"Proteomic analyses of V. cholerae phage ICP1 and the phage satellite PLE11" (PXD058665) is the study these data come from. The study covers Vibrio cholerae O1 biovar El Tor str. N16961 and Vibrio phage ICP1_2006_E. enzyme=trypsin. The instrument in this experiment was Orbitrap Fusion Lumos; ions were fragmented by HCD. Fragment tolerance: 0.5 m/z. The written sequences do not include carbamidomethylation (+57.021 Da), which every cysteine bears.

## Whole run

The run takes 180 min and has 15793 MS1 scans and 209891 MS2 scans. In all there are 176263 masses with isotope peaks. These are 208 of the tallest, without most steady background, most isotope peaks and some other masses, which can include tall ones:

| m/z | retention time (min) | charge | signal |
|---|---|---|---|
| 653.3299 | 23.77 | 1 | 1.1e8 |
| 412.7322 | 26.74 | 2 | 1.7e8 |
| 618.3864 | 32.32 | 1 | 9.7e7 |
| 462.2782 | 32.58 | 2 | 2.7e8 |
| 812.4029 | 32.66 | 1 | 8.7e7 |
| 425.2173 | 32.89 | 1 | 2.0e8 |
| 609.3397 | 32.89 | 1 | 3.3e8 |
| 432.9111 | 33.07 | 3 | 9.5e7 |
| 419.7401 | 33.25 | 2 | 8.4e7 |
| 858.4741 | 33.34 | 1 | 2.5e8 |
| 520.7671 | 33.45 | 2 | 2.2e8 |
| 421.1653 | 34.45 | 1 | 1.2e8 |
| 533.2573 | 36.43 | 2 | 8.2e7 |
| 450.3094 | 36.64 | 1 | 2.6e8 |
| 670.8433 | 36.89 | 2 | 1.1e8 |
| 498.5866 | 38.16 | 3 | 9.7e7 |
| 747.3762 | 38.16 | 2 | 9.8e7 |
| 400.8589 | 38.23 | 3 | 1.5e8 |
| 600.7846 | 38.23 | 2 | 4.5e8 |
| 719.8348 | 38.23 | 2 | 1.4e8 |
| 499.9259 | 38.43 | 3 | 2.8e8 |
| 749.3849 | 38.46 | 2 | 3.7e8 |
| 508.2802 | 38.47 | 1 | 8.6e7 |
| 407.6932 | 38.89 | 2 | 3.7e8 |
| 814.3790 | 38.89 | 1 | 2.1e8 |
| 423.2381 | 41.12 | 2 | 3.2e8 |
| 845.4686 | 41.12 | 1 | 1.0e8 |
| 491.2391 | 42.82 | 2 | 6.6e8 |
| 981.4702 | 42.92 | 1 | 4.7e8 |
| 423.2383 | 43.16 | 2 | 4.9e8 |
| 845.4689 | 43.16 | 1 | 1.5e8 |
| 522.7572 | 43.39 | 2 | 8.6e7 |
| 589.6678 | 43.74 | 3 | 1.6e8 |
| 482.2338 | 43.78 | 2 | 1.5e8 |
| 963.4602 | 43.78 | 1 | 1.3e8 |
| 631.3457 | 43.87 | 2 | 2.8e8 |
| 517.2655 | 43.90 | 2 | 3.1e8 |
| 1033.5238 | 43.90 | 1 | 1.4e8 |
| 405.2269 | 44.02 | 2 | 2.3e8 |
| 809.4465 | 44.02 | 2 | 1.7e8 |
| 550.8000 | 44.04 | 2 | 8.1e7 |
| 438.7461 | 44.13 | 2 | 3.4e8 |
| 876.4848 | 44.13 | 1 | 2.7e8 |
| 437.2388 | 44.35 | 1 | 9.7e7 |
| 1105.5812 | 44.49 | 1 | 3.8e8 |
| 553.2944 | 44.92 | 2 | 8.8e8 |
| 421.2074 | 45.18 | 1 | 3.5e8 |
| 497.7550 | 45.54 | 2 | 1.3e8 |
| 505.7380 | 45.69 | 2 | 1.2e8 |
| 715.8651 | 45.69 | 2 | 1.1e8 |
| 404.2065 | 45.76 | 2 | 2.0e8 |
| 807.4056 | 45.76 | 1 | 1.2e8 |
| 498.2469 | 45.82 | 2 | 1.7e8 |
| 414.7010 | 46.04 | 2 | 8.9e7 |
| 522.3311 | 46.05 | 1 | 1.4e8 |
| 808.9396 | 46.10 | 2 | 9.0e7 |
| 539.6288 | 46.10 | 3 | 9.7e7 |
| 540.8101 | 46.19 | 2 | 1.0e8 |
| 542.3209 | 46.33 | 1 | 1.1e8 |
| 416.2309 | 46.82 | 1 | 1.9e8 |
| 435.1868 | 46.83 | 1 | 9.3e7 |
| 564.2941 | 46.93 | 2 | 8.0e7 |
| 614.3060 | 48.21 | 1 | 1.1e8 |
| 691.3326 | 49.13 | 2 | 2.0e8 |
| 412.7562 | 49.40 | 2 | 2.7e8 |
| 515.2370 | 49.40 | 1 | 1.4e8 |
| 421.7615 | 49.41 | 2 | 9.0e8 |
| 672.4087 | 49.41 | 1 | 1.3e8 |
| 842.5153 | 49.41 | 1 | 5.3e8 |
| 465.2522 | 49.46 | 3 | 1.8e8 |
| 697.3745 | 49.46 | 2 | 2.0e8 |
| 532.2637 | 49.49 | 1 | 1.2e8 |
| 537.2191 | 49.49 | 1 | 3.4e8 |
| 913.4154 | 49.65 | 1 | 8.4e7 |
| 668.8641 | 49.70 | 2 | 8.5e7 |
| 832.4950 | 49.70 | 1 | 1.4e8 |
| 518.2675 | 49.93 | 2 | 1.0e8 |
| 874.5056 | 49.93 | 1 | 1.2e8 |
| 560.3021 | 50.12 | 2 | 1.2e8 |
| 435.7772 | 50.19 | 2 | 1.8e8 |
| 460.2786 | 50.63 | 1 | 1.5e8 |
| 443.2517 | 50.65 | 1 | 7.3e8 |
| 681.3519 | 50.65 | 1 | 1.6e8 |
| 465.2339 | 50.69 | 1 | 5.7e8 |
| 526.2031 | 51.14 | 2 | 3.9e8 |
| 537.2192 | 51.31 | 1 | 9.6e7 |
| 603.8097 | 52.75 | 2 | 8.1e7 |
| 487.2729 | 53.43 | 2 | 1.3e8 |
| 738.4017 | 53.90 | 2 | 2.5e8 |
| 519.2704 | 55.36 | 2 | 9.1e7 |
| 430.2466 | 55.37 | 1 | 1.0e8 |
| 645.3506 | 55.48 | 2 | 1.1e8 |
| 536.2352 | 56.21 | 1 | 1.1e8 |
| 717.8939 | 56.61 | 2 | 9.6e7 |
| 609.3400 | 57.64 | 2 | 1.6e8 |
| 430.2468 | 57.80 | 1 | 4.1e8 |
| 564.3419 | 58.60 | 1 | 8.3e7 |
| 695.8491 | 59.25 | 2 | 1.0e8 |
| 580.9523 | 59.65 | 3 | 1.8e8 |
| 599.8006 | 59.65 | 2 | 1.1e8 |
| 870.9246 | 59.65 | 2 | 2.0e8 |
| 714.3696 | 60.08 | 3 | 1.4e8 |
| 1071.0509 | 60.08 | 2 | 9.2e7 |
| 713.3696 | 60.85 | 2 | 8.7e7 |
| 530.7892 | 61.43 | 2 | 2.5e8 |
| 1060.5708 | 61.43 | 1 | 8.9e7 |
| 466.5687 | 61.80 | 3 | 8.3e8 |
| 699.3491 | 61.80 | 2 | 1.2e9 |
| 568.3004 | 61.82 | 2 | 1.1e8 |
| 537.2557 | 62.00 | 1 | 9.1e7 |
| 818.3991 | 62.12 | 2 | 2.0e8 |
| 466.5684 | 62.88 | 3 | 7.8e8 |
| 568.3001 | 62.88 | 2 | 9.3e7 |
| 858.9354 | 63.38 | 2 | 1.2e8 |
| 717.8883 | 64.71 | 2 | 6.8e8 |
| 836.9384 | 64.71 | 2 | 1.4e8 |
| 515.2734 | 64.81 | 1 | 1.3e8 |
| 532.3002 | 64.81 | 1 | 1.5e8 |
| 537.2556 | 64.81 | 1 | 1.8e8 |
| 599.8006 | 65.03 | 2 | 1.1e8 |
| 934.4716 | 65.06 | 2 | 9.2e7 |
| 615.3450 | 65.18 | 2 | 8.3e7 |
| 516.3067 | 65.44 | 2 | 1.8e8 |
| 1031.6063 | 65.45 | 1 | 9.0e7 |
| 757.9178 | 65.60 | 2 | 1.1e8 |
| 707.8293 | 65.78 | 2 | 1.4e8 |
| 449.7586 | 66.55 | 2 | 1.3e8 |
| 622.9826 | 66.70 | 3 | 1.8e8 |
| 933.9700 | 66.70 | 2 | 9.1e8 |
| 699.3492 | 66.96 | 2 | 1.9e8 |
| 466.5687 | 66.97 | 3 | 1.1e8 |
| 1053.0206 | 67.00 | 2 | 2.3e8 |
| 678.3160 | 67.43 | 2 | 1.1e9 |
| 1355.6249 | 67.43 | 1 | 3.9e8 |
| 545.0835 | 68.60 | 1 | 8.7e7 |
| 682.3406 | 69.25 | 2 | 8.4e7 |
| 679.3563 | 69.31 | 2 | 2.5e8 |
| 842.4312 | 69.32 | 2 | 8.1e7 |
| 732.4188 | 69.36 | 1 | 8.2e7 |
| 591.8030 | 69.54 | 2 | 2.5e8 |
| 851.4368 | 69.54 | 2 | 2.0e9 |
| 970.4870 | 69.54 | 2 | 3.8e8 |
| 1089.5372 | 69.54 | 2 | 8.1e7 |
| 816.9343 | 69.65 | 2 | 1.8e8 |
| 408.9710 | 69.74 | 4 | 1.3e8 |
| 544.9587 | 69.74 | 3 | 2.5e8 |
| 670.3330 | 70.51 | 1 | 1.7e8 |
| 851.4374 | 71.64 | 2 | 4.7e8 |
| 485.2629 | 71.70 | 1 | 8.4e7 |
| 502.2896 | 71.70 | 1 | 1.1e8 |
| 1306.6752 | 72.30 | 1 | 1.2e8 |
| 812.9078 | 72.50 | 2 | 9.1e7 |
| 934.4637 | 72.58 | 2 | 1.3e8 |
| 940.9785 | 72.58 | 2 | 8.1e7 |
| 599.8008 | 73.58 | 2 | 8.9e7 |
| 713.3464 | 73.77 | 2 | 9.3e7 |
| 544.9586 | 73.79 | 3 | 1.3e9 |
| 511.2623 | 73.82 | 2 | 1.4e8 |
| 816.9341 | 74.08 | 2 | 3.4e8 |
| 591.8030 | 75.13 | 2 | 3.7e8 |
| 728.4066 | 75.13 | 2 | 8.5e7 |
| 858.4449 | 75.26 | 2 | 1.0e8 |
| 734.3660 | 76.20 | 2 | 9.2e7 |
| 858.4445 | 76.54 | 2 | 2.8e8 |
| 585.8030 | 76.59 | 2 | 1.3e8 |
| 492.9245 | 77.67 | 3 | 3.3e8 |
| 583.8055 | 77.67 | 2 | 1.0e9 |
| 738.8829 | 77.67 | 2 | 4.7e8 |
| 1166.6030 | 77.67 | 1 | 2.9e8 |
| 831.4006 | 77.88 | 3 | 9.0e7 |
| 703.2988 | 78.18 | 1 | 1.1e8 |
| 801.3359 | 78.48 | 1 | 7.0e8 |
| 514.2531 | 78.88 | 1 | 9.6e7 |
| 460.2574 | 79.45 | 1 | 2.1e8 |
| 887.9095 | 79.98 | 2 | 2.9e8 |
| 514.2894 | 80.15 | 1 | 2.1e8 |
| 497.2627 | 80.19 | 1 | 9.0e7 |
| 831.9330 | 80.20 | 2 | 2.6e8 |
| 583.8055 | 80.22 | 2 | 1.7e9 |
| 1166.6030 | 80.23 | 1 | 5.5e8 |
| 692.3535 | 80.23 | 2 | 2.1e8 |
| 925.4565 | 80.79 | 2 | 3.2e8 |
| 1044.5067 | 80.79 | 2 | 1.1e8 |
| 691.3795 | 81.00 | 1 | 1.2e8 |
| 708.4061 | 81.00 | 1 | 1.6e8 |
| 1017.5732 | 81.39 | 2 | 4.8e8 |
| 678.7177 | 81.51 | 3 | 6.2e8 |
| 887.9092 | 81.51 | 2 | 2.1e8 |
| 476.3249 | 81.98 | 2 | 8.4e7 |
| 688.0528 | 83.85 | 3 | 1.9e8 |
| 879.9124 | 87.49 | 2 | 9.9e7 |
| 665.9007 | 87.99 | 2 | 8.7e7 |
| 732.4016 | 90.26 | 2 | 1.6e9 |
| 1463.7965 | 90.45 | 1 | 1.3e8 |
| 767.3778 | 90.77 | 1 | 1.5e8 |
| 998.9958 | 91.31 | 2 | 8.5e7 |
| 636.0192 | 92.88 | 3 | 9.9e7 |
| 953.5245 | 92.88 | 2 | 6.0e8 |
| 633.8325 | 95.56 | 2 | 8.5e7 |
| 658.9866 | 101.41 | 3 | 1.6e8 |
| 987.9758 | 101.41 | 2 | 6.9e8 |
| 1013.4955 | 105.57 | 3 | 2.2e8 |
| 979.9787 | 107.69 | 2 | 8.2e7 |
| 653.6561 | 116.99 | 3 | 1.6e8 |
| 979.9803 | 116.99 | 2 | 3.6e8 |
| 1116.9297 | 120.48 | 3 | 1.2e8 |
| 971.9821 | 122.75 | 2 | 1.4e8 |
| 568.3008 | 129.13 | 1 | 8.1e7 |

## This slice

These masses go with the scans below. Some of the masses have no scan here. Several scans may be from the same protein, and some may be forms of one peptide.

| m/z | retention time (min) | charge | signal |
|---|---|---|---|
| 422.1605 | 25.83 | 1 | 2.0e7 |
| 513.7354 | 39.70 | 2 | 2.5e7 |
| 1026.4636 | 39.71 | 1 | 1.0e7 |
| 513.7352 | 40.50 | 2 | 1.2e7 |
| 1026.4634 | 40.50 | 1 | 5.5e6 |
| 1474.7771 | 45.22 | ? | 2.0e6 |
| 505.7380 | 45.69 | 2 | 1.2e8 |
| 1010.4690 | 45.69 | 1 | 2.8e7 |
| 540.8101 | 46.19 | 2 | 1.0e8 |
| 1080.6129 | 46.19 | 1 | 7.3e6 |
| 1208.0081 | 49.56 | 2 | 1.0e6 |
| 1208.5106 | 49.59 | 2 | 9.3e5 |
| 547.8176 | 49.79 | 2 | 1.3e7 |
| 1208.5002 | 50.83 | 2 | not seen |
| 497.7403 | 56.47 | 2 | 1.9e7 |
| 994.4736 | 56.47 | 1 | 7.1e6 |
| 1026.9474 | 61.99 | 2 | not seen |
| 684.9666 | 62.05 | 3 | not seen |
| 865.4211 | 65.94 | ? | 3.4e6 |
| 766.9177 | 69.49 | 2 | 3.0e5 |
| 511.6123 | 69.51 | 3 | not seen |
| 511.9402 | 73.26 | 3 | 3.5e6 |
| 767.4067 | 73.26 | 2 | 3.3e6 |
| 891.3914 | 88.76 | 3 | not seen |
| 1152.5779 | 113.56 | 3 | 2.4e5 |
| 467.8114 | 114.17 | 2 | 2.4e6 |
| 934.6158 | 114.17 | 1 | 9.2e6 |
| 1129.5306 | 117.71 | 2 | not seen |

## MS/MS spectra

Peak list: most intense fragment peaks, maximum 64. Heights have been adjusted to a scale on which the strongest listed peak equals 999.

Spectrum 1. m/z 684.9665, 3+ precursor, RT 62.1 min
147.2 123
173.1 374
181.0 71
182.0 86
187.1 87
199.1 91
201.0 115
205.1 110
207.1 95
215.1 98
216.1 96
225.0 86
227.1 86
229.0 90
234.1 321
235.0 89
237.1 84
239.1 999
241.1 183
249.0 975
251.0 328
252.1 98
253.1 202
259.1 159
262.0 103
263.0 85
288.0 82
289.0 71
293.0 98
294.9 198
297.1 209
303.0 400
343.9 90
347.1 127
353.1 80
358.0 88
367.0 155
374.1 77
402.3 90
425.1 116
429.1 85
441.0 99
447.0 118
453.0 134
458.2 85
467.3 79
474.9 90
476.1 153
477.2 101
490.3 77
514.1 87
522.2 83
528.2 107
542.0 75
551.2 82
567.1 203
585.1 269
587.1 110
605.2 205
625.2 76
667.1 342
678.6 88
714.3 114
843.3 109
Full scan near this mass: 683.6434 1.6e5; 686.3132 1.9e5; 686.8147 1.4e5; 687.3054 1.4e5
Peak identities: y2 = 234.1 | y3 = 347.1 | y4 = 476.1 | y4++ = 239.1 | y5 = 605.2 | y5++ = 303.0 | b2 = 201.0 | b4++ = 227.1 | b5 = 567.1 | b6 = 714.3 | b7 = 843.3 | y4-H2O = 458.2 | a2 = 173.1 | a4 = 425.1
Rank 1: SIDHNFEEDM(+15.99)DVEELSK [confident]
Source protein: Uncharacterized protein ORF127 (ORF127, F1D1F0, Vibrio phage ICP1)

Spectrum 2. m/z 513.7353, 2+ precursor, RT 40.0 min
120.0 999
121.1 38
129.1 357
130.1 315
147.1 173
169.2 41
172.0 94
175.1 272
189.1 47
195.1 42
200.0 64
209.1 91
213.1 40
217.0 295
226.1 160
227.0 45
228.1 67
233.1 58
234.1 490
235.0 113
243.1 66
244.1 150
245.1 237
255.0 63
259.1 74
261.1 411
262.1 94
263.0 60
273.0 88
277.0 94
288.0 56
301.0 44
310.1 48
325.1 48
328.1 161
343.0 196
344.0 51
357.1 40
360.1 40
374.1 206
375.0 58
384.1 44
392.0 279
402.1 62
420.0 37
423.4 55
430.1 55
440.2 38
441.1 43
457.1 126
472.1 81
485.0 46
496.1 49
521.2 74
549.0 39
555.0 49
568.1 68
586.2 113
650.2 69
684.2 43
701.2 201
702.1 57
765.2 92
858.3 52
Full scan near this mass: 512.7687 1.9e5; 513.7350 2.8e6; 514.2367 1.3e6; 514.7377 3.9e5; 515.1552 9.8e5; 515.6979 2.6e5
Peak identities: y1 = 147.1 | y2 = 261.1 | y3 = 374.1 | y4 = 521.2 | y5 = 650.2 | y6 = 765.2 | y7++ = 457.1 | b2 = 262.1 | y1-H2O = 129.1 | y2-H2O = 243.1 | y3-NH3 = 357.1 | b2-NH3 = 245.1 | b3-NH3 = 360.1 | a2 = 234.1 | b2-H2O or y2-NH3 = 244.1 | immonium F = 120.0 | y3 M+1 = 375.0
Rank 1: NFDEM(+15.99)INK [confident]
Source protein: Uncharacterized protein ORF127 (ORF127, F1D1F0, Vibrio phage ICP1)

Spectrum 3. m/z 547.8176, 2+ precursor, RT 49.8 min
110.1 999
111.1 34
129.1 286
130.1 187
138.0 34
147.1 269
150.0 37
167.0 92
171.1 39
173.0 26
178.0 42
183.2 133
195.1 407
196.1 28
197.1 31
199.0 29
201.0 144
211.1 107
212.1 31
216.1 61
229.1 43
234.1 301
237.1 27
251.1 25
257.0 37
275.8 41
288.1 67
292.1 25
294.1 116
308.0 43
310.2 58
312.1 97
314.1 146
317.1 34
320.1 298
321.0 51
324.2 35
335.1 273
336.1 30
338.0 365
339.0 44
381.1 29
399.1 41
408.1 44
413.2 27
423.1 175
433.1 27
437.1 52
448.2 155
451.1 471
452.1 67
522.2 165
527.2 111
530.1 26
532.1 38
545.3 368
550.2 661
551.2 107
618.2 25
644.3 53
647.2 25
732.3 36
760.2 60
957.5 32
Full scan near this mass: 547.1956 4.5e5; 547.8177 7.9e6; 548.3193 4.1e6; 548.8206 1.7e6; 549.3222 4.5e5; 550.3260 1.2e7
Peak identities: y1 = 147.1 | y2 = 234.1 | y3 = 335.1 | y4 = 448.2 | y5 = 545.3 | y6 = 644.3 | y9 = 957.5 | b2 = 195.1 | b3 = 338.0 | b4 = 451.1 | b5 = 550.2 | b6 = 647.2 | b7 = 760.2 | y1-H2O = 129.1 | y2-H2O = 216.1 | y3-H2O = 317.1 | y5-H2O = 527.2 | b3-H2O = 320.1 | b4-H2O = 433.1 | b5-H2O = 532.1 | a2 = 167.0 | a3 = 310.2 | a4 = 423.1 | b4 M+1 = 452.1 | b5 M+1 = 551.2
Rank 1: HGE(+14.02)IVPLTSK [probable]
Source protein: Uncharacterized protein ORF127 (ORF127, F1D1F0, Vibrio phage ICP1)

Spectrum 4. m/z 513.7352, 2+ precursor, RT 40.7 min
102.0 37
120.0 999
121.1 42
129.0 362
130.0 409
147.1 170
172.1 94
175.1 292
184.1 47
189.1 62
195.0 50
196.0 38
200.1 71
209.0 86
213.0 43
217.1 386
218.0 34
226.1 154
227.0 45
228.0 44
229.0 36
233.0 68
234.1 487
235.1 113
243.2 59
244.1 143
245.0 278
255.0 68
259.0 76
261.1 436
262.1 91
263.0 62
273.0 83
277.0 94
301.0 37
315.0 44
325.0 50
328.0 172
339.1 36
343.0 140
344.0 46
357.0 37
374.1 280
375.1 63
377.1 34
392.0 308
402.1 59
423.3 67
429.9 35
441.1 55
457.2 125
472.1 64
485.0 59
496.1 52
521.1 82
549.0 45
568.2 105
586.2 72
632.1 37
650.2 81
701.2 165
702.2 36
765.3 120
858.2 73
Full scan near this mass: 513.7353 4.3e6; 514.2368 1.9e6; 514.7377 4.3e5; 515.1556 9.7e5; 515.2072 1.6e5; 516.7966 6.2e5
Same precursor as scan 2. Shared peaks include scan 2's b2, y1, y2, y3, y4, y5, y6 and y7++.
Peak identities: y1 = 147.1 | y2 = 261.1 | y3 = 374.1 | y4 = 521.1 | y5 = 650.2 | y6 = 765.3 | y7++ = 457.2 | b2 = 262.1 | b3 = 377.1 | y1-H2O = 129.0 | y1-NH3 = 130.0 | y2-H2O = 243.2 | b2-NH3 = 245.0 | a2 = 234.1 | b2-H2O or y2-NH3 = 244.1 | immonium F = 120.0 | y3 M+1 = 375.1
Rank 1: NFDEM(+15.99)INK [confident]
Source protein: Uncharacterized protein ORF127 (ORF127, F1D1F0, Vibrio phage ICP1)

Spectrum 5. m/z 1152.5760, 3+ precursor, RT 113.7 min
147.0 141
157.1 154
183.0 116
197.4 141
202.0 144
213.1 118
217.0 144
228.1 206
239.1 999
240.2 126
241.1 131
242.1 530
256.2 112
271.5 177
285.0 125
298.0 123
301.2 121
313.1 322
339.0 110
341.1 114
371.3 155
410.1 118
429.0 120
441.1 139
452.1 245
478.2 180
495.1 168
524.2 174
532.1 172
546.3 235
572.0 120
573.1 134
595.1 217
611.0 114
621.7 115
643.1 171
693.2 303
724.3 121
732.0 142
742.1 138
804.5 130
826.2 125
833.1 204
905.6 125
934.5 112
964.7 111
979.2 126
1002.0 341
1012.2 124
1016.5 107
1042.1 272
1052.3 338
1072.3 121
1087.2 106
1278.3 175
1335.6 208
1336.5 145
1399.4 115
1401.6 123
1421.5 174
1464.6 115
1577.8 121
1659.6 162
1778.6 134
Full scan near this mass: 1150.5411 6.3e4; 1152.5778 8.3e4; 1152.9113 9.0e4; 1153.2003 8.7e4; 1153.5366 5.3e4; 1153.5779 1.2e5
Peak identities: y1 = 147.0 | y4 = 546.3 | y5 = 693.2 | y7 = 934.5 | y11 = 1335.6 | y12 = 1464.6 | y13 = 1577.8 | y29+++ = 1072.3 | b3 = 242.1 | b4 = 313.1 | y2-H2O = 228.1 | b21-H2O++ = 1052.3 | a2 = 157.1 | y14++ or y22-H2O+++ = 833.1 | y11 M+1 = 1336.5
Rank 1: AIGALNLNSSEQGTASYNSLEGQTN(+0.98)LQFHYVK [unlikely]; else AIGALNLNSSEQGTASYNSLEGQ(+0.98)TNLQFHYVK [unlikely]; else AIGALNLNSSEQGTASYNSLEGQTNLQFHYVK at M+1 [unlikely]
Source protein: Uncharacterized protein ORF127 (ORF127, F1D1F0, Vibrio phage ICP1)

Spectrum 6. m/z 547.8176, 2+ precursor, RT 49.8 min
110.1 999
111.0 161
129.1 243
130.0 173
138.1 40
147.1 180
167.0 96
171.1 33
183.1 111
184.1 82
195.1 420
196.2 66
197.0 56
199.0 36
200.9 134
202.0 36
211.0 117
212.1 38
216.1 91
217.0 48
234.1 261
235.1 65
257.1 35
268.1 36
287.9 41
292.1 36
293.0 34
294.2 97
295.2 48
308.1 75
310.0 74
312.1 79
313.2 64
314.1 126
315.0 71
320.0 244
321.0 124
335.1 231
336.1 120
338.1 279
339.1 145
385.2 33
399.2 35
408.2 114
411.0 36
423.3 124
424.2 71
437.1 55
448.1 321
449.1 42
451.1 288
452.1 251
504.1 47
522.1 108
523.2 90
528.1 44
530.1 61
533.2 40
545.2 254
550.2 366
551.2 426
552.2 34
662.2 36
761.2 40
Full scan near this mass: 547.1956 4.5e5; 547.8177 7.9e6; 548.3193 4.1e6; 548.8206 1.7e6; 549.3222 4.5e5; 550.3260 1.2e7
The same precursor as scan 3 and at about the same time. The peaks in common include scan 3's b3, b4, b5, y1, y2, y3, y4 and y5.
Peak identities: y1 = 147.1 | y2 = 234.1 | y3 = 335.1 | y4 = 448.1 | y5 = 545.2 | b2 = 195.1 | b3 = 338.1 | b4 = 451.1 | b5 = 550.2 | y1-H2O = 129.1 | y2-H2O = 216.1 | y5-NH3 = 528.1 | b3-H2O = 320.0 | a2 = 167.0 | a3 = 310.0 | a4 = 423.3 | y4 M+1 = 449.1
Rank 1: HGE(+14.02)IVPLTSK [probable]
Source protein: Uncharacterized protein ORF127 (ORF127, F1D1F0, Vibrio phage ICP1)

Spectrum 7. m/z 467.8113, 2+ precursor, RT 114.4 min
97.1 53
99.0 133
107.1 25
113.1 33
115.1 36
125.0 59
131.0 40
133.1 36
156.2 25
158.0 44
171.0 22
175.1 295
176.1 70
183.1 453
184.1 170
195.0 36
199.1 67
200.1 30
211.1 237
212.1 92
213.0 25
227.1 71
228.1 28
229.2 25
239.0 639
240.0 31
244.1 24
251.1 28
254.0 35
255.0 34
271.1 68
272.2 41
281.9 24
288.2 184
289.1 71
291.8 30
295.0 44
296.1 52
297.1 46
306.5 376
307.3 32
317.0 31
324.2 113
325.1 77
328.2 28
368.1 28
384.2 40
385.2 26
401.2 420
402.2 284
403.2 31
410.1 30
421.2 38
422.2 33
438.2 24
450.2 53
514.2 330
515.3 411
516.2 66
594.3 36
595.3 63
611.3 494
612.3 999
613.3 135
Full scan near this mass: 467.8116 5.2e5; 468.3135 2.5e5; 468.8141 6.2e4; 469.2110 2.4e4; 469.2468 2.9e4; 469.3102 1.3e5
Peak identities: y1 = 175.1 | y2 = 288.2 | y3 = 401.2 | y4 = 514.2 | y5 = 611.3 | y5++ = 306.5 | b2 = 211.1 | b3 = 324.2 | b4 = 421.2 | y1-NH3 = 158.0 | y2-NH3 = 271.1 | a2 = 183.1 | a3 = 296.1
Rank 1: (-17.03)-QVIPLLLR [confident]
Source protein: Uncharacterized protein ORF127 (ORF127, F1D1F0, Vibrio phage ICP1)

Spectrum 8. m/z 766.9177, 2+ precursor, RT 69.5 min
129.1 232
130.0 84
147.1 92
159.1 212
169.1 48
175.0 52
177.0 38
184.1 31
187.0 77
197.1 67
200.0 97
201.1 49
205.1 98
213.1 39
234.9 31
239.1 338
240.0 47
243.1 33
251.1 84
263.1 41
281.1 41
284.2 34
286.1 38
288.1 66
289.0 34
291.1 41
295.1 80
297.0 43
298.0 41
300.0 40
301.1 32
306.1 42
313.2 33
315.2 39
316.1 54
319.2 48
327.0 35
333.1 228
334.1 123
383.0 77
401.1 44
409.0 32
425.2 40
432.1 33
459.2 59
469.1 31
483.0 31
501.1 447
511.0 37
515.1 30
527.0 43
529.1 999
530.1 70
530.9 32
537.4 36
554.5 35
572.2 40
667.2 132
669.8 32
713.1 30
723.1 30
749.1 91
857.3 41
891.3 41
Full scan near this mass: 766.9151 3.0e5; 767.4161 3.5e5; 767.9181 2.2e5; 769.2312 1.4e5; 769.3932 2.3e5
Peak identities: y1 = 147.1 | y2 = 333.1 | y4 = 529.1 | b2 = 205.1 | b3 = 334.1 | b8 = 891.3 | y1-H2O = 129.1 | y2-H2O = 315.2 | b2-H2O = 187.0 | a2 = 177.0 | a3 = 306.1 | immonium W = 159.1 | y4 M+1 = 530.1
Rank 1: FGEVSQKDIPVWK [probable]
Source protein: Uncharacterized protein ORF127 (ORF127, F1D1F0, Vibrio phage ICP1)

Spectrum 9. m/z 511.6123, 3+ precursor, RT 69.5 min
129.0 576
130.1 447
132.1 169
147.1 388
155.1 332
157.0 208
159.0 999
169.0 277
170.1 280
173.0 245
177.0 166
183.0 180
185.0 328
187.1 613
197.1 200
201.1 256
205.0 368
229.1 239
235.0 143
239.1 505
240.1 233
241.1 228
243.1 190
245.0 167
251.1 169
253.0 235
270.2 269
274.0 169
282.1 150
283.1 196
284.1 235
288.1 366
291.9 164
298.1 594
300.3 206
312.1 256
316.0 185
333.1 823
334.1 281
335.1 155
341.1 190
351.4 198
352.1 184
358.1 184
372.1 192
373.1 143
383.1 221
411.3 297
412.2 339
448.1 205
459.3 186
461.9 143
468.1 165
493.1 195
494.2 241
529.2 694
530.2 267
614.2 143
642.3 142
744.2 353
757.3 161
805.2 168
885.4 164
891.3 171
Same neutral mass as scan 8, in a different charge state and at about the same time. Recurring here: scan 8's b2, y1, y2 and y4.
Peak identities: y1 = 147.1 | y2 = 333.1 | y4 = 529.2 | y5 = 642.3 | y6 = 757.3 | y7 = 885.4 | b2 = 205.0 | y1-H2O = 129.0 | a2 = 177.0 | immonium W = 159.0 | y4 M+1 = 530.2
Rank 1: FGEVSQKDIPVWK [confident]
Source protein: Uncharacterized protein ORF127 (ORF127, F1D1F0, Vibrio phage ICP1)

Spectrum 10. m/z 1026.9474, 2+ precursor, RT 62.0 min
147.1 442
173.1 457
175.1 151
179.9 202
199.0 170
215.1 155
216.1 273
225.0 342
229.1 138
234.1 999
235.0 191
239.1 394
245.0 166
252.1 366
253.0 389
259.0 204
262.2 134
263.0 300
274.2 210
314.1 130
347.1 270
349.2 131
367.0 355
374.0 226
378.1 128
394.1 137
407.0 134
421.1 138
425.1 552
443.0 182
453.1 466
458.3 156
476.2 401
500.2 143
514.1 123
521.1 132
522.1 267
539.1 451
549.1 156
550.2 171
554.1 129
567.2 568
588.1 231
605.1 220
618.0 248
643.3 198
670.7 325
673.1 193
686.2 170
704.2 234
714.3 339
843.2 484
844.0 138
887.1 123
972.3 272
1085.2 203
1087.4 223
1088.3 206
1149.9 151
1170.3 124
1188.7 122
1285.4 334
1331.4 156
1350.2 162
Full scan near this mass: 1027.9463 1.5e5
The same neutral mass as scan 1, at another charge and at about the same time. The peaks in common include scan 1's b5, b6, b7, y2, y3 and y4.
Peak identities: y1 = 147.1 | y2 = 234.1 | y3 = 347.1 | y4 = 476.2 | y6 = 704.2 | y11++ = 670.7 | b4 = 453.1 | b5 = 567.2 | b6 = 714.3 | b7 = 843.2 | b8 = 972.3 | b9 = 1087.4 | y2-H2O = 216.1 | b5-H2O = 549.1 | b5-NH3 = 550.2 | b11-H2O = 1331.4 | a2 = 173.1 | a4 = 425.1 | b7 M+1 = 844.0
Rank 1: SIDHNFEEDM(+15.99)DVEELSK [confident]
Source protein: Uncharacterized protein ORF127 (ORF127, F1D1F0, Vibrio phage ICP1)

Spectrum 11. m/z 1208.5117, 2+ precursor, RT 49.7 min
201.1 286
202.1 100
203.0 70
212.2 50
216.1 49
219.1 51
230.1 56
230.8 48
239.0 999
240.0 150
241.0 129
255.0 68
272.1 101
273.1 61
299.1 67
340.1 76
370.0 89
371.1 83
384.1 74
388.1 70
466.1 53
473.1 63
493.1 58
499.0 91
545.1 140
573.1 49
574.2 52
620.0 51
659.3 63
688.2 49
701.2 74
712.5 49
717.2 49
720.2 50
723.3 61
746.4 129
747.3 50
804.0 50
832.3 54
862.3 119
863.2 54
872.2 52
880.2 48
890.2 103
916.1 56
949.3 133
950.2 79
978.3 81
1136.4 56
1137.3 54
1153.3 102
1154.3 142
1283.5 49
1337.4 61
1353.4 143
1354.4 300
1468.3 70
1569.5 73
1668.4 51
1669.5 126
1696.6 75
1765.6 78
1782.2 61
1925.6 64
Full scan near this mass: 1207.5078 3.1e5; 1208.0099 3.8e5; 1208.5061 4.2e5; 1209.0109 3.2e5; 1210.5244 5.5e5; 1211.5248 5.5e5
Peak identities: y2 = 219.1 | y18 = 1669.5 | b2 = 272.1 | b5 = 545.1 | b9 = 890.2 | b14 = 1353.4 | b17 = 1696.6 | y2-H2O = 201.1 | y6-H2O = 473.1 | y8-H2O = 701.2 | y19-H2O = 1765.6 | b2-NH3 = 255.0 | b9-H2O = 872.2 | a4 = 388.1 | a9 = 862.3 | a10 = 949.3 | a12 = 1153.3
Rank 1: DRSGESNGSSGFGDNTQLDSGGAEA at M+1 [likely]; else DRSGESN(+0.98)GSSGFGDNTQLDSGGAEA [unlikely]
Deamidation and a 13C precursor both add about 1 Da.
Source protein: Uncharacterized protein ORF127 (ORF127, F1D1F0, Vibrio phage ICP1)

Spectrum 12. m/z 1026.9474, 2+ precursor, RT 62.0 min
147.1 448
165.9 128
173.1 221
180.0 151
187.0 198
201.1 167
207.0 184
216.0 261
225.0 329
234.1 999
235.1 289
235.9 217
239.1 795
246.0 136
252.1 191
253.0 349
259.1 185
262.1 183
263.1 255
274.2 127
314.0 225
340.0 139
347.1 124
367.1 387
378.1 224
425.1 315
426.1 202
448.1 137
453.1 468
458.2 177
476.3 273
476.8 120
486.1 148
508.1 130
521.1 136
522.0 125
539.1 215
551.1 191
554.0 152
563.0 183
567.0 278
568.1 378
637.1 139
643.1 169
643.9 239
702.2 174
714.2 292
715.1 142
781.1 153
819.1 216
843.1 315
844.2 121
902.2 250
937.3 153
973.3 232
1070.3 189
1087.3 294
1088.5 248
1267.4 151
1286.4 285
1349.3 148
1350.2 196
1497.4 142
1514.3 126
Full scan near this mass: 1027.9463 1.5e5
Same precursor as scan 10 and at about the same time. Shared peaks include that scan's b5, b6, b7, b9, y1, y2, y3 and y4.
Peak identities: y1 = 147.1 | y2 = 234.1 | y3 = 347.1 | y4 = 476.3 | y7 = 819.1 | b2 = 201.1 | b4 = 453.1 | b5 = 567.0 | b6 = 714.2 | b7 = 843.1 | b9 = 1087.3 | b11 = 1349.3 | y2-H2O = 216.0 | y4-H2O = 458.2 | b9-NH3 = 1070.3 | a2 = 173.1 | a4 = 425.1 | a5 = 539.1 | b6 M+1 = 715.1 | b7 M+1 = 844.2 | b9 M+1 = 1088.5
Rank 1: SIDHNFEEDM(+15.99)DVEELSK [confident]
Source protein: Uncharacterized protein ORF127 (ORF127, F1D1F0, Vibrio phage ICP1)

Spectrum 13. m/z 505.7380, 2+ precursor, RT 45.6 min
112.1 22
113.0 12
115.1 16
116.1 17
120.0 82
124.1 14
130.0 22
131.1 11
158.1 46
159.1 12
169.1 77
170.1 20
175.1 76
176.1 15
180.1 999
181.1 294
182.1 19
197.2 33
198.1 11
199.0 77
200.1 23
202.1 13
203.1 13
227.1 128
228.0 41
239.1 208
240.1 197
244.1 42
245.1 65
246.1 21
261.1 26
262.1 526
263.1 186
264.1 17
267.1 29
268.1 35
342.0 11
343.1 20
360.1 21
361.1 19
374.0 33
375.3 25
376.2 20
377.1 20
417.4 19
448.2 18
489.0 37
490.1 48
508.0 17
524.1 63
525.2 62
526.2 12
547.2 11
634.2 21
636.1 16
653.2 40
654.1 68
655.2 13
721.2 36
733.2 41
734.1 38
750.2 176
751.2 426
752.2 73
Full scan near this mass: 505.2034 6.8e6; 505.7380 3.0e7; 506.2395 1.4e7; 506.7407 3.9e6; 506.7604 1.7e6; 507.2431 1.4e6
Peak identities: y1 = 175.1 | y2 = 262.1 | y3 = 377.1 | y4 = 524.1 | y5 = 653.2 | y6 = 750.2 | b2 = 261.1 | b5 = 634.2 | y1-NH3 = 158.1 | y2-NH3 = 245.1 | y3-NH3 = 360.1 | y6-NH3 = 733.2 | a6 = 721.2 | immonium F = 120.0
Rank 1: LM(+15.99)PEFDSR [confident]
Source protein: Uncharacterized protein ORF127 (ORF127, F1D1F0, Vibrio phage ICP1)

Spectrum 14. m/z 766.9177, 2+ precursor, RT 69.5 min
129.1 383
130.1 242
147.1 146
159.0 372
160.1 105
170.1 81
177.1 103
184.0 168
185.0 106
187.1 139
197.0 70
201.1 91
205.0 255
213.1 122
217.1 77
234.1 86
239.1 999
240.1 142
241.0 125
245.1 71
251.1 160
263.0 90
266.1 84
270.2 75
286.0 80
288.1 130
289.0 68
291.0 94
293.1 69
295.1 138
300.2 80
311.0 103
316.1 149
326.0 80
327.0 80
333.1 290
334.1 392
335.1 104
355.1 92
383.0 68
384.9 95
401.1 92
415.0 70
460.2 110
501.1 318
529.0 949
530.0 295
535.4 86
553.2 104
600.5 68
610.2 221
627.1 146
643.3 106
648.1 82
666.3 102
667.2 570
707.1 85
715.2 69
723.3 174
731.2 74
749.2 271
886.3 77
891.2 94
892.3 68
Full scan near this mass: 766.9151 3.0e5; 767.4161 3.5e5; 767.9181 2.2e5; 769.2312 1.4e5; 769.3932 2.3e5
The same precursor as scan 8 and at about the same time. The peaks in common include scan 8's b2, b3, b8, y1 and y2.
Peak identities: y1 = 147.1 | y2 = 333.1 | b2 = 205.0 | b3 = 334.1 | b8 = 891.2 | y1-H2O = 129.1 | b2-H2O = 187.1 | b4-H2O = 415.0 | a2 = 177.1 | b3-H2O or y2-NH3 = 316.1 | immonium W = 159.0 | b8 M+1 = 892.3
Rank 1: FGEVSQKDIPVWK [probable]
Source protein: Uncharacterized protein ORF127 (ORF127, F1D1F0, Vibrio phage ICP1)

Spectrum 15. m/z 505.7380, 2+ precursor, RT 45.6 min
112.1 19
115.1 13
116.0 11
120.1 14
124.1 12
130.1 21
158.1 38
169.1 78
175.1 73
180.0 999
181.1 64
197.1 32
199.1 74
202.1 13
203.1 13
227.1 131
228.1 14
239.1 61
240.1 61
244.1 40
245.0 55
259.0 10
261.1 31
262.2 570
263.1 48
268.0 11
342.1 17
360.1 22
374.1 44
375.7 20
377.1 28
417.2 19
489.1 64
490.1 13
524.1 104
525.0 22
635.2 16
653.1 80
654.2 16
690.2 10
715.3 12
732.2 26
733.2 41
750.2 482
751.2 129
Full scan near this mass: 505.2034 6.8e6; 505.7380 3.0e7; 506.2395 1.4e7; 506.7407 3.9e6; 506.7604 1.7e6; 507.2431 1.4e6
The same precursor as scan 13 and at about the same time. Recurring here: scan 13's b2, y1, y2, y3, y4, y5 and y6.
Peak identities: y1 = 175.1 | y2 = 262.2 | y3 = 377.1 | y4 = 524.1 | y5 = 653.1 | y6 = 750.2 | b2 = 261.1 | y1-NH3 = 158.1 | y2-NH3 = 245.0 | y3-NH3 = 360.1 | y6-NH3 = 733.2 | y4 M+1 = 525.0 | y5 M+1 = 654.2 | y6 M+1 = 751.2
Rank 1: LM(+15.99)PEFDSR [confident]
Source protein: Uncharacterized protein ORF127 (ORF127, F1D1F0, Vibrio phage ICP1)

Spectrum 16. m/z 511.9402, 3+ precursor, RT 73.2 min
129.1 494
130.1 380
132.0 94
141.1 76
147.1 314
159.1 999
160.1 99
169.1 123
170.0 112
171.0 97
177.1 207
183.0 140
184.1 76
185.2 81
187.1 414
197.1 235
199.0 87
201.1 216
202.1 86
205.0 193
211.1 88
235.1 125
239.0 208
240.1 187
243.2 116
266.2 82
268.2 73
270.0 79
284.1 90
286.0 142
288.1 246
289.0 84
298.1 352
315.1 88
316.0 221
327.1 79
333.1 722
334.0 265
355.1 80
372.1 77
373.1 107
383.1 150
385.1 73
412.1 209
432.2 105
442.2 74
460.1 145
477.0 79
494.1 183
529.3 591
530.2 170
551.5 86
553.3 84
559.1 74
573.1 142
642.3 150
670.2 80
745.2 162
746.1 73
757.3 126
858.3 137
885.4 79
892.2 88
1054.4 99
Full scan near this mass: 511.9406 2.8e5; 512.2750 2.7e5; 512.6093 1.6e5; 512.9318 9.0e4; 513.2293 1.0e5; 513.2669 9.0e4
Compared with scan 8, the neutral mass is about 0.98 Da heavier. The peaks in common include scan 8's b2, y1, y2 and y4.
Peak identities: y1 = 147.1 | y2 = 333.1 | y3 = 432.2 | y4 = 529.3 | y5 = 642.3 | y6 = 757.3 | y7 = 885.4 | y9++ = 551.5 | b2 = 205.0 | y1-H2O = 129.1 | y2-H2O = 315.1 | b2-H2O = 187.1 | b9-H2O++ = 494.1 | a2 = 177.1 | immonium W = 159.1 | y4 M+1 = 530.2
Rank 1: FGEVSQ(+0.98)KDIPVWK [probable]
Source protein: Uncharacterized protein ORF127 (ORF127, F1D1F0, Vibrio phage ICP1)

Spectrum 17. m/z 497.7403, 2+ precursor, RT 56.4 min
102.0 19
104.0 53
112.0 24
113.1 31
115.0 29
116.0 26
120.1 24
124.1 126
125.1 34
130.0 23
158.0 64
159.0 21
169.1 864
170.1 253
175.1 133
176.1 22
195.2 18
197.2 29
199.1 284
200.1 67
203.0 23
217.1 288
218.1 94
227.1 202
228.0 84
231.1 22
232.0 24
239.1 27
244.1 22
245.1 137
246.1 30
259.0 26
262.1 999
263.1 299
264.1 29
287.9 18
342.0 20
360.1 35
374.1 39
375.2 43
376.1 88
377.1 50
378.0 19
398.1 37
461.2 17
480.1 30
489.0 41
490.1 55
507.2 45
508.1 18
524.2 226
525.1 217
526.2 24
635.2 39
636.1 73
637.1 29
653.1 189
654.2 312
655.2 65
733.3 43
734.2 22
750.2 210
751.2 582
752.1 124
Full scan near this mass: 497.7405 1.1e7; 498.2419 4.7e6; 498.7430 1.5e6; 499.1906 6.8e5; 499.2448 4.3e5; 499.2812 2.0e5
Compared with scan 13, the neutral mass is about 16.00 Da lighter. The peaks in common include that scan's y1, y2, y3, y4, y5 and y6. Moved by the same mass: that scan's b2 to 245.1.
Peak identities: y1 = 175.1 | y2 = 262.1 | y3 = 377.1 | y4 = 524.2 | y5 = 653.1 | y6 = 750.2 | y6++ = 376.1 | b2 = 245.1 | b3 = 342.0 | y1-NH3 = 158.0 | y2-H2O = 244.1 | y3-NH3 = 360.1 | y4-NH3 = 507.2 | y5-H2O = 635.2 | b2-H2O = 227.1 | a2 = 217.1 | immonium M = 104.0 | immonium F = 120.1 | y4-NH3 M+1 = 508.1
Rank 1: LMPEFDSR [confident]
Source protein: Uncharacterized protein ORF127 (ORF127, F1D1F0, Vibrio phage ICP1)

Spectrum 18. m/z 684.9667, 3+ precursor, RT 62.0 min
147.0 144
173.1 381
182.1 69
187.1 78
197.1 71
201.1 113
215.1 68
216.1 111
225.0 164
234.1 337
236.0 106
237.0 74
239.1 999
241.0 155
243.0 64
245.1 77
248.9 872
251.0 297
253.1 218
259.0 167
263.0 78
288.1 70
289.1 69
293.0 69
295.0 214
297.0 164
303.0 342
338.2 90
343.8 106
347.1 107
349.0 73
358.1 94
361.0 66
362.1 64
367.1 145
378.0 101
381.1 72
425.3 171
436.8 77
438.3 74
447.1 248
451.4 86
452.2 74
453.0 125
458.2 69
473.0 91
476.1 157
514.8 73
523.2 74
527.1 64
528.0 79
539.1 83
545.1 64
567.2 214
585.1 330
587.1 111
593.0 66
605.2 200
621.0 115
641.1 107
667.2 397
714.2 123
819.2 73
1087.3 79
Same precursor as scan 1 and at about the same time. The peaks in common include that scan's b5, b6, y2, y3, y4, y4++, y5 and y5++.
Peak identities: y1 = 147.0 | y2 = 234.1 | y3 = 347.1 | y4 = 476.1 | y4++ = 239.1 | y5 = 605.2 | y5++ = 303.0 | y7 = 819.2 | b2 = 201.1 | b4 = 453.0 | b5 = 567.2 | b6 = 714.2 | b6++ = 358.1 | b9 = 1087.3 | y2-H2O = 216.1 | y4-H2O = 458.2 | y5-H2O = 587.1 | a2 = 173.1 | a3 = 288.1
Rank 1: SIDHNFEEDM(+15.99)DVEELSK [confident]
Source protein: Uncharacterized protein ORF127 (ORF127, F1D1F0, Vibrio phage ICP1)

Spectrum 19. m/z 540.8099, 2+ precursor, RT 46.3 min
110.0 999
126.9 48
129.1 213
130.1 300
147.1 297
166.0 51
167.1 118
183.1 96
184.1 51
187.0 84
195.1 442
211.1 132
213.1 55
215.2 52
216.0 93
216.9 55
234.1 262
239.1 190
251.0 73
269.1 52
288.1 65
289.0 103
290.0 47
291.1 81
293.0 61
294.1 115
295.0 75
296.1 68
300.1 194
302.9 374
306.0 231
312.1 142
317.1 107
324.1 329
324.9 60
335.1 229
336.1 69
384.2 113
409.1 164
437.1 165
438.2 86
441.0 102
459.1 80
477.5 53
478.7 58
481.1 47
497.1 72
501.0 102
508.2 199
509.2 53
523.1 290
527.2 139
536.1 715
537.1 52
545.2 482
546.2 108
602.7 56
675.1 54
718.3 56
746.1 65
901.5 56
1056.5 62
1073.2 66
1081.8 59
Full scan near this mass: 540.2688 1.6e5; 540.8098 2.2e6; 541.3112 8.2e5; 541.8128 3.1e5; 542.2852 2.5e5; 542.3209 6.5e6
Compared with scan 3, this peptide measures about 14.02 Da lighter. Shared peaks include that scan's b2, y1, y2, y3 and y5. Moved by the same mass: scan 3's b3 to 324.1, b4 to 437.1, b5 to 536.1.
Peak identities: y1 = 147.1 | y2 = 234.1 | y3 = 335.1 | y5 = 545.2 | b2 = 195.1 | b3 = 324.1 | b4 = 437.1 | b5 = 536.1 | y1-H2O = 129.1 | y2-H2O = 216.0 | y5-H2O = 527.2 | b3-H2O = 306.0 | a2 = 167.1 | a4 = 409.1 | a5 = 508.2 | a7 = 718.3 | b6++ or y3-H2O = 317.1 | b5 M+1 = 537.1 | y5 M+1 = 546.2
Rank 1: HGEIVPLTSK [confident]
Source protein: Uncharacterized protein ORF127 (ORF127, F1D1F0, Vibrio phage ICP1)

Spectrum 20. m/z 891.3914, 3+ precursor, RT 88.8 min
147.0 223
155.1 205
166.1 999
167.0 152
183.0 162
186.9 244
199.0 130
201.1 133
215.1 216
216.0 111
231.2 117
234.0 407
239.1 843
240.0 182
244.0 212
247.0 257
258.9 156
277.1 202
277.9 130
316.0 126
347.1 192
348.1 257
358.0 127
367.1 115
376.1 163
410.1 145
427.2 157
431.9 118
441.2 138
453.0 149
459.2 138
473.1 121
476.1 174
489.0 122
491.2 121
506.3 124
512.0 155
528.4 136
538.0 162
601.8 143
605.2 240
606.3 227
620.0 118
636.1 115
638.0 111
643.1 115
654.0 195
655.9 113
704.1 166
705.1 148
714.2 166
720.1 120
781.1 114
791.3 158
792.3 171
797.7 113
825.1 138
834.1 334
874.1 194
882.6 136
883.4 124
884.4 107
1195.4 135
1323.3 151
Against scan 10, this peptide measures about 619.27 Da heavier. Recurring here: scan 10's y1, y2, y3 and y6.
Peak identities: y1 = 147.0 | y2 = 234.0 | y3 = 347.1 | y4++ = 239.1 | y5 = 605.2 | y6 = 704.1 | y7++ = 410.1 | y11 = 1323.3 | b2 = 247.0 | b3 = 376.1 | b5 = 636.1 | b10++ = 601.8 | y4-NH3 = 459.2 | b3-H2O = 358.0 | a3 = 348.1
Rank 1: VM(+15.99)EM(+15.99)LSIDHNFEEDMDVEELSK [probable]; else VM(+15.99)EMLSIDHNFEEDM(+15.99)DVEELSK [unlikely]
These differ only in where the modification sits.
Source protein: Uncharacterized protein ORF127 (ORF127, F1D1F0, Vibrio phage ICP1)

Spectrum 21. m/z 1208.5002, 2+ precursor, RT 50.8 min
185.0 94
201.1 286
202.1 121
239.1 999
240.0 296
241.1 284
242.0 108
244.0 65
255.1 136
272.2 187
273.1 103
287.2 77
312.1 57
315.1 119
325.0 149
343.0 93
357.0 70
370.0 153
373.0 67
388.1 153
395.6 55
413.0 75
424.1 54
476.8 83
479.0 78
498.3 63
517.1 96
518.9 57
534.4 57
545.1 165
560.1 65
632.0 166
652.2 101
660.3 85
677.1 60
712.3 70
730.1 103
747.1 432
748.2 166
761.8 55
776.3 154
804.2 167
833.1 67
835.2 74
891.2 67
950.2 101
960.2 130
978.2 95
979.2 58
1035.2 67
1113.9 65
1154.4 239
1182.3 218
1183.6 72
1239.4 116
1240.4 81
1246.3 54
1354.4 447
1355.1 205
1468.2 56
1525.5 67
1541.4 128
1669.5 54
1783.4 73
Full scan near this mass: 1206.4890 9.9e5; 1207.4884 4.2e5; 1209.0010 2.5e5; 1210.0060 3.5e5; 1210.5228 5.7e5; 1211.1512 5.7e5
Peak identities: y16 = 1525.5 | b5 = 545.1 | b6 = 632.0 | b7 = 747.1 | b8 = 804.2 | b9 = 891.2 | b10 = 978.2 | b11 = 1035.2 | b12 = 1182.3 | b13 = 1239.4 | b14 = 1354.4 | b2-NH3 = 255.1 | b7-NH3 = 730.1 | b10-H2O = 960.2 | a2 = 244.0 | a4 = 388.1 | a5 = 517.1 | a10 = 950.2 | a12 = 1154.4 | a8 or b16-H2O++ = 776.3 | b7 M+1 = 748.2 | b10 M+1 = 979.2 | b13 M+1 = 1240.4
Rank 1: DRSGESN(+0.98)GSSGFGDNTQLDSGGAEA [confident]
Source protein: Uncharacterized protein ORF127 (ORF127, F1D1F0, Vibrio phage ICP1)

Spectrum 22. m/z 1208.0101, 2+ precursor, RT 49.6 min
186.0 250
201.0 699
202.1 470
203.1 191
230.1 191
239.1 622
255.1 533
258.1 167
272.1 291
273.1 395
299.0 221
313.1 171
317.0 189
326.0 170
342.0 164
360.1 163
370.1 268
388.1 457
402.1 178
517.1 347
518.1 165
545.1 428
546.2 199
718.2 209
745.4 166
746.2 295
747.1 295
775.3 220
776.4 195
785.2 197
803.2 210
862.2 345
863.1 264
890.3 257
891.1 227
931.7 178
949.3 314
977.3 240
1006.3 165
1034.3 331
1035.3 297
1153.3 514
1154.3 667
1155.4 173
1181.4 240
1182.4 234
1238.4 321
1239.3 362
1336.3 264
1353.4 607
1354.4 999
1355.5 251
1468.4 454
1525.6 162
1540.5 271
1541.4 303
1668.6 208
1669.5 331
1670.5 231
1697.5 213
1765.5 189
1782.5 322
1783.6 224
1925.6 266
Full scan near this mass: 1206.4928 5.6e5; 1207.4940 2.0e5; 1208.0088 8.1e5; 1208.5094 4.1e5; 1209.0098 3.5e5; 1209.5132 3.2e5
Peak identities: y16 = 1525.6 | y18 = 1669.5 | y19 = 1783.6 | b2 = 272.1 | b5 = 545.1 | b7 = 746.2 | b8 = 803.2 | b9 = 890.3 | b10 = 977.3 | b11 = 1034.3 | b12 = 1181.4 | b13 = 1238.4 | b14 = 1353.4 | y19-H2O = 1765.5 | b2-NH3 = 255.1 | b3-NH3 = 342.0 | b8-H2O = 785.2 | b14-NH3 = 1336.3 | a4 = 388.1 | a5 = 517.1 | a7 = 718.2 | a8 = 775.3 | a9 = 862.2 | a10 = 949.3 | a11 = 1006.3 | a16 = 1540.5 | a17 = 1668.6 | b5 M+1 = 546.2 | y18 M+1 = 1670.5
Rank 1: DRSGESNGSSGFGDNTQLDSGGAEA [confident]
Source protein: Uncharacterized protein ORF127 (ORF127, F1D1F0, Vibrio phage ICP1)

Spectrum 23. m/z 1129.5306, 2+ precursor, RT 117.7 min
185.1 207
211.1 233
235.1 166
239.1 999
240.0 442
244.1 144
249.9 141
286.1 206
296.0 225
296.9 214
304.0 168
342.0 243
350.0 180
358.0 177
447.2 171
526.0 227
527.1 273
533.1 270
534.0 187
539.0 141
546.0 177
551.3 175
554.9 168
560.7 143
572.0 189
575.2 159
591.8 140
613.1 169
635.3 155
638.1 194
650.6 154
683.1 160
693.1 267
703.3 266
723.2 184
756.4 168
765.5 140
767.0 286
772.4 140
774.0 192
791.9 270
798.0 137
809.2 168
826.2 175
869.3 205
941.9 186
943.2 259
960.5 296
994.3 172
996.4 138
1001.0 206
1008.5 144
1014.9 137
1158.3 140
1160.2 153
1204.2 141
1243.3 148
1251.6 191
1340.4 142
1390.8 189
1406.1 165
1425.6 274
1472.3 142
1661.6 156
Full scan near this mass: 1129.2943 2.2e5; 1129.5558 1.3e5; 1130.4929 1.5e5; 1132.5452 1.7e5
Peak identities: nothing assigned
Rank 1: no reliable match

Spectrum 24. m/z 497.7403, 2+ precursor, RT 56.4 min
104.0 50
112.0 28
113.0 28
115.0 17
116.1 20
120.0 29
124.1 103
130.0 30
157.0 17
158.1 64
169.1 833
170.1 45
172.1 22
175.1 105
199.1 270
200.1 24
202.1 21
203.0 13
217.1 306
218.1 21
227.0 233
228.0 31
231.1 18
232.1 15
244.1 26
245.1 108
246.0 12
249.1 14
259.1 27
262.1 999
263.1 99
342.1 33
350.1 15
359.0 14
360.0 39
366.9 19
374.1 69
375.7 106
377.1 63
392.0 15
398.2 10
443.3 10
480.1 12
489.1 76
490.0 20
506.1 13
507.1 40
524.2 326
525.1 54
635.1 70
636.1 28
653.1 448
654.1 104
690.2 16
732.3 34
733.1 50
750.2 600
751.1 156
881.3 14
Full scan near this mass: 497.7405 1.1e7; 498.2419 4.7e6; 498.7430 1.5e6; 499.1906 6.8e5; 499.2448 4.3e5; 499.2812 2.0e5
Same precursor as scan 17 and at about the same time. The peaks in common include scan 17's b3, y1, y2, y3, y4, y5, y6 and y6++.
Peak identities: y1 = 175.1 | y2 = 262.1 | y3 = 377.1 | y4 = 524.2 | y5 = 653.1 | y6 = 750.2 | y6++ = 375.7 | b2 = 245.1 | b3 = 342.1 | y2-H2O = 244.1 | y3-NH3 = 360.0 | y4-NH3 = 507.1 | y5-H2O = 635.1 | y6-H2O = 732.3 | b2-H2O = 227.0 | a2 = 217.1 | immonium M = 104.0 | immonium F = 120.0 | y4 M+1 = 525.1 | y5 M+1 = 654.1 | y6 M+1 = 751.1
Rank 1: LMPEFDSR [confident]
Source protein: Uncharacterized protein ORF127 (ORF127, F1D1F0, Vibrio phage ICP1)

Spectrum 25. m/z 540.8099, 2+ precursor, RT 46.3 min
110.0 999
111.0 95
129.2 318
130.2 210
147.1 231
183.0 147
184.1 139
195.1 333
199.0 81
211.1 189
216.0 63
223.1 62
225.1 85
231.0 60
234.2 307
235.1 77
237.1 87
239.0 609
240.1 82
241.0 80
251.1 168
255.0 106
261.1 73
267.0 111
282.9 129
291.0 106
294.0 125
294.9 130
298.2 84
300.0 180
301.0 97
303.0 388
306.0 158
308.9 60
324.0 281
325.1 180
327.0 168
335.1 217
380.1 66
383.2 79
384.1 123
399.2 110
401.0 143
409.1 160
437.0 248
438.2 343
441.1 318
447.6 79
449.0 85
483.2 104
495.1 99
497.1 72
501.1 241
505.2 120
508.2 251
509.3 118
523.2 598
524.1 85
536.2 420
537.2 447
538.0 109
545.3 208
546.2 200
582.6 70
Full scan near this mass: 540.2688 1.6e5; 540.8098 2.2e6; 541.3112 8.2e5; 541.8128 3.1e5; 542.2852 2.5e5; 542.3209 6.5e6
The same precursor as scan 19 and at about the same time. Recurring here: scan 19's b2, b3, b4, b5, y1, y2, y3 and y5.
Peak identities: y1 = 147.1 | y2 = 234.2 | y3 = 335.1 | y5 = 545.3 | b2 = 195.1 | b3 = 324.0 | b4 = 437.0 | b5 = 536.2 | y1-H2O = 129.2 | y2-H2O = 216.0 | b3-H2O = 306.0 | a4 = 409.1
Rank 1: HGEIVPLTSK [confident]
Source protein: Uncharacterized protein ORF127 (ORF127, F1D1F0, Vibrio phage ICP1)

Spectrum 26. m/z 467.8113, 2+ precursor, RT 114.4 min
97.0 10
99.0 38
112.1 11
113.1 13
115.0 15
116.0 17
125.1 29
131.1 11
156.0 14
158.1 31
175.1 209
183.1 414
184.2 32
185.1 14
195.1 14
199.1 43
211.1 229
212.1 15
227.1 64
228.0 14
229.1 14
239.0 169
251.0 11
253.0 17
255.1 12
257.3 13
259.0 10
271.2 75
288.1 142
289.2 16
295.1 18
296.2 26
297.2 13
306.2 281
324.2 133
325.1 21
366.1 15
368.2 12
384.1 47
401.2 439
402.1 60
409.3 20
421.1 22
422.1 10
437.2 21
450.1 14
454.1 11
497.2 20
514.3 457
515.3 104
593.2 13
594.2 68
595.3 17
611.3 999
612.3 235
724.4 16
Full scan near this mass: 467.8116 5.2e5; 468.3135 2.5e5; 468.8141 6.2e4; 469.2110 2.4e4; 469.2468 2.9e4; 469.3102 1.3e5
The same precursor as scan 7 and at about the same time. Recurring here: scan 7's b2, b3, b4, y1, y2, y3, y4 and y5.
Peak identities: y1 = 175.1 | y2 = 288.1 | y3 = 401.2 | y4 = 514.3 | y5 = 611.3 | b2 = 211.1 | b3 = 324.2 | b4 = 421.1 | y1-NH3 = 158.1 | y2-NH3 = 271.2 | y3-NH3 = 384.1 | y4-NH3 = 497.2 | a2 = 183.1 | a3 = 296.2 | y5++ or b3-H2O = 306.2 | y3 M+1 = 402.1 | y4 M+1 = 515.3 | y5 M+1 = 612.3
Rank 1: (-17.03)-QVIPLLLR [confident]
Source protein: Uncharacterized protein ORF127 (ORF127, F1D1F0, Vibrio phage ICP1)

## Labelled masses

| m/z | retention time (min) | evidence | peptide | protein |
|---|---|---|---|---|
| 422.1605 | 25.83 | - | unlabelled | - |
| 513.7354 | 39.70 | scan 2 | NFDEM(+15.99)INK | ORF127 |
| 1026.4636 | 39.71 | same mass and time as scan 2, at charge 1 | NFDEM(+15.99)INK | ORF127 |
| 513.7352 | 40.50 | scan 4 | NFDEM(+15.99)INK | ORF127 |
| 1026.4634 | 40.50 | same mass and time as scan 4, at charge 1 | NFDEM(+15.99)INK | ORF127 |
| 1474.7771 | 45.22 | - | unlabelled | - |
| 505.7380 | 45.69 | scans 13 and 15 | LM(+15.99)PEFDSR | ORF127 |
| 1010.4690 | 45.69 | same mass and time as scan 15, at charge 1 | LM(+15.99)PEFDSR | ORF127 |
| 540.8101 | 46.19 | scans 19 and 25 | HGEIVPLTSK | ORF127 |
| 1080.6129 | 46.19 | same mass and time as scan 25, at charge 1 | HGEIVPLTSK | ORF127 |
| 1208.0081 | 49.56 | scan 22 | DRSGESNGSSGFGDNTQLDSGGAEA | ORF127 |
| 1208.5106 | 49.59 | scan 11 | DRSGESNGSSGFGDNTQLDSGGAEA at M+1 (uncertain) | ORF127 |
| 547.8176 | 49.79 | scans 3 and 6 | HGE(+14.02)IVPLTSK | ORF127 |
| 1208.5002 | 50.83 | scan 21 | DRSGESN(+0.98)GSSGFGDNTQLDSGGAEA | ORF127 |
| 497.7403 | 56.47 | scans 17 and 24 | LMPEFDSR | ORF127 |
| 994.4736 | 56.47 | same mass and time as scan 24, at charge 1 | LMPEFDSR | ORF127 |
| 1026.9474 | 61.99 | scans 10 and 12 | SIDHNFEEDM(+15.99)DVEELSK | ORF127 |
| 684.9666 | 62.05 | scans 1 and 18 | SIDHNFEEDM(+15.99)DVEELSK | ORF127 |
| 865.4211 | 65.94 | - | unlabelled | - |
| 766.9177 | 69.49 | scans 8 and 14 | FGEVSQKDIPVWK | ORF127 |
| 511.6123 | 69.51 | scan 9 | FGEVSQKDIPVWK | ORF127 |
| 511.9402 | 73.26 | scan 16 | FGEVSQ(+0.98)KDIPVWK | ORF127 |
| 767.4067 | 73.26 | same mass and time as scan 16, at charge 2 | FGEVSQ(+0.98)KDIPVWK | ORF127 |
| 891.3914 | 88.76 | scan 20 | VM(+15.99)EM(+15.99)LSIDHNFEEDMDVEELSK (site uncertain) | ORF127 |
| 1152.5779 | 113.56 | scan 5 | AIGALNLNSSEQGTASYNSLEGQTN(+0.98)LQFHYVK (modification uncertain) | ORF127 |
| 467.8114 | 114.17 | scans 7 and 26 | (-17.03)-QVIPLLLR | ORF127 |
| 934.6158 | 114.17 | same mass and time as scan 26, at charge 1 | (-17.03)-QVIPLLLR | ORF127 |
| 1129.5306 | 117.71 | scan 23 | unlabelled | - |

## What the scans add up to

- Scans 1, 2, 3, 4, 5, 6, 7, 8, 9, 10, 11, 12, 13, 14, 15, 16, 17, 18, 19, 20, 21, 22, 24, 25 and 26: 9 peptides of Uncharacterized protein ORF127 (ORF127, F1D1F0, Vibrio phage ICP1). These scans cover residues 352-383, 388-403, 409-431 and 454-508 of its 508 residues.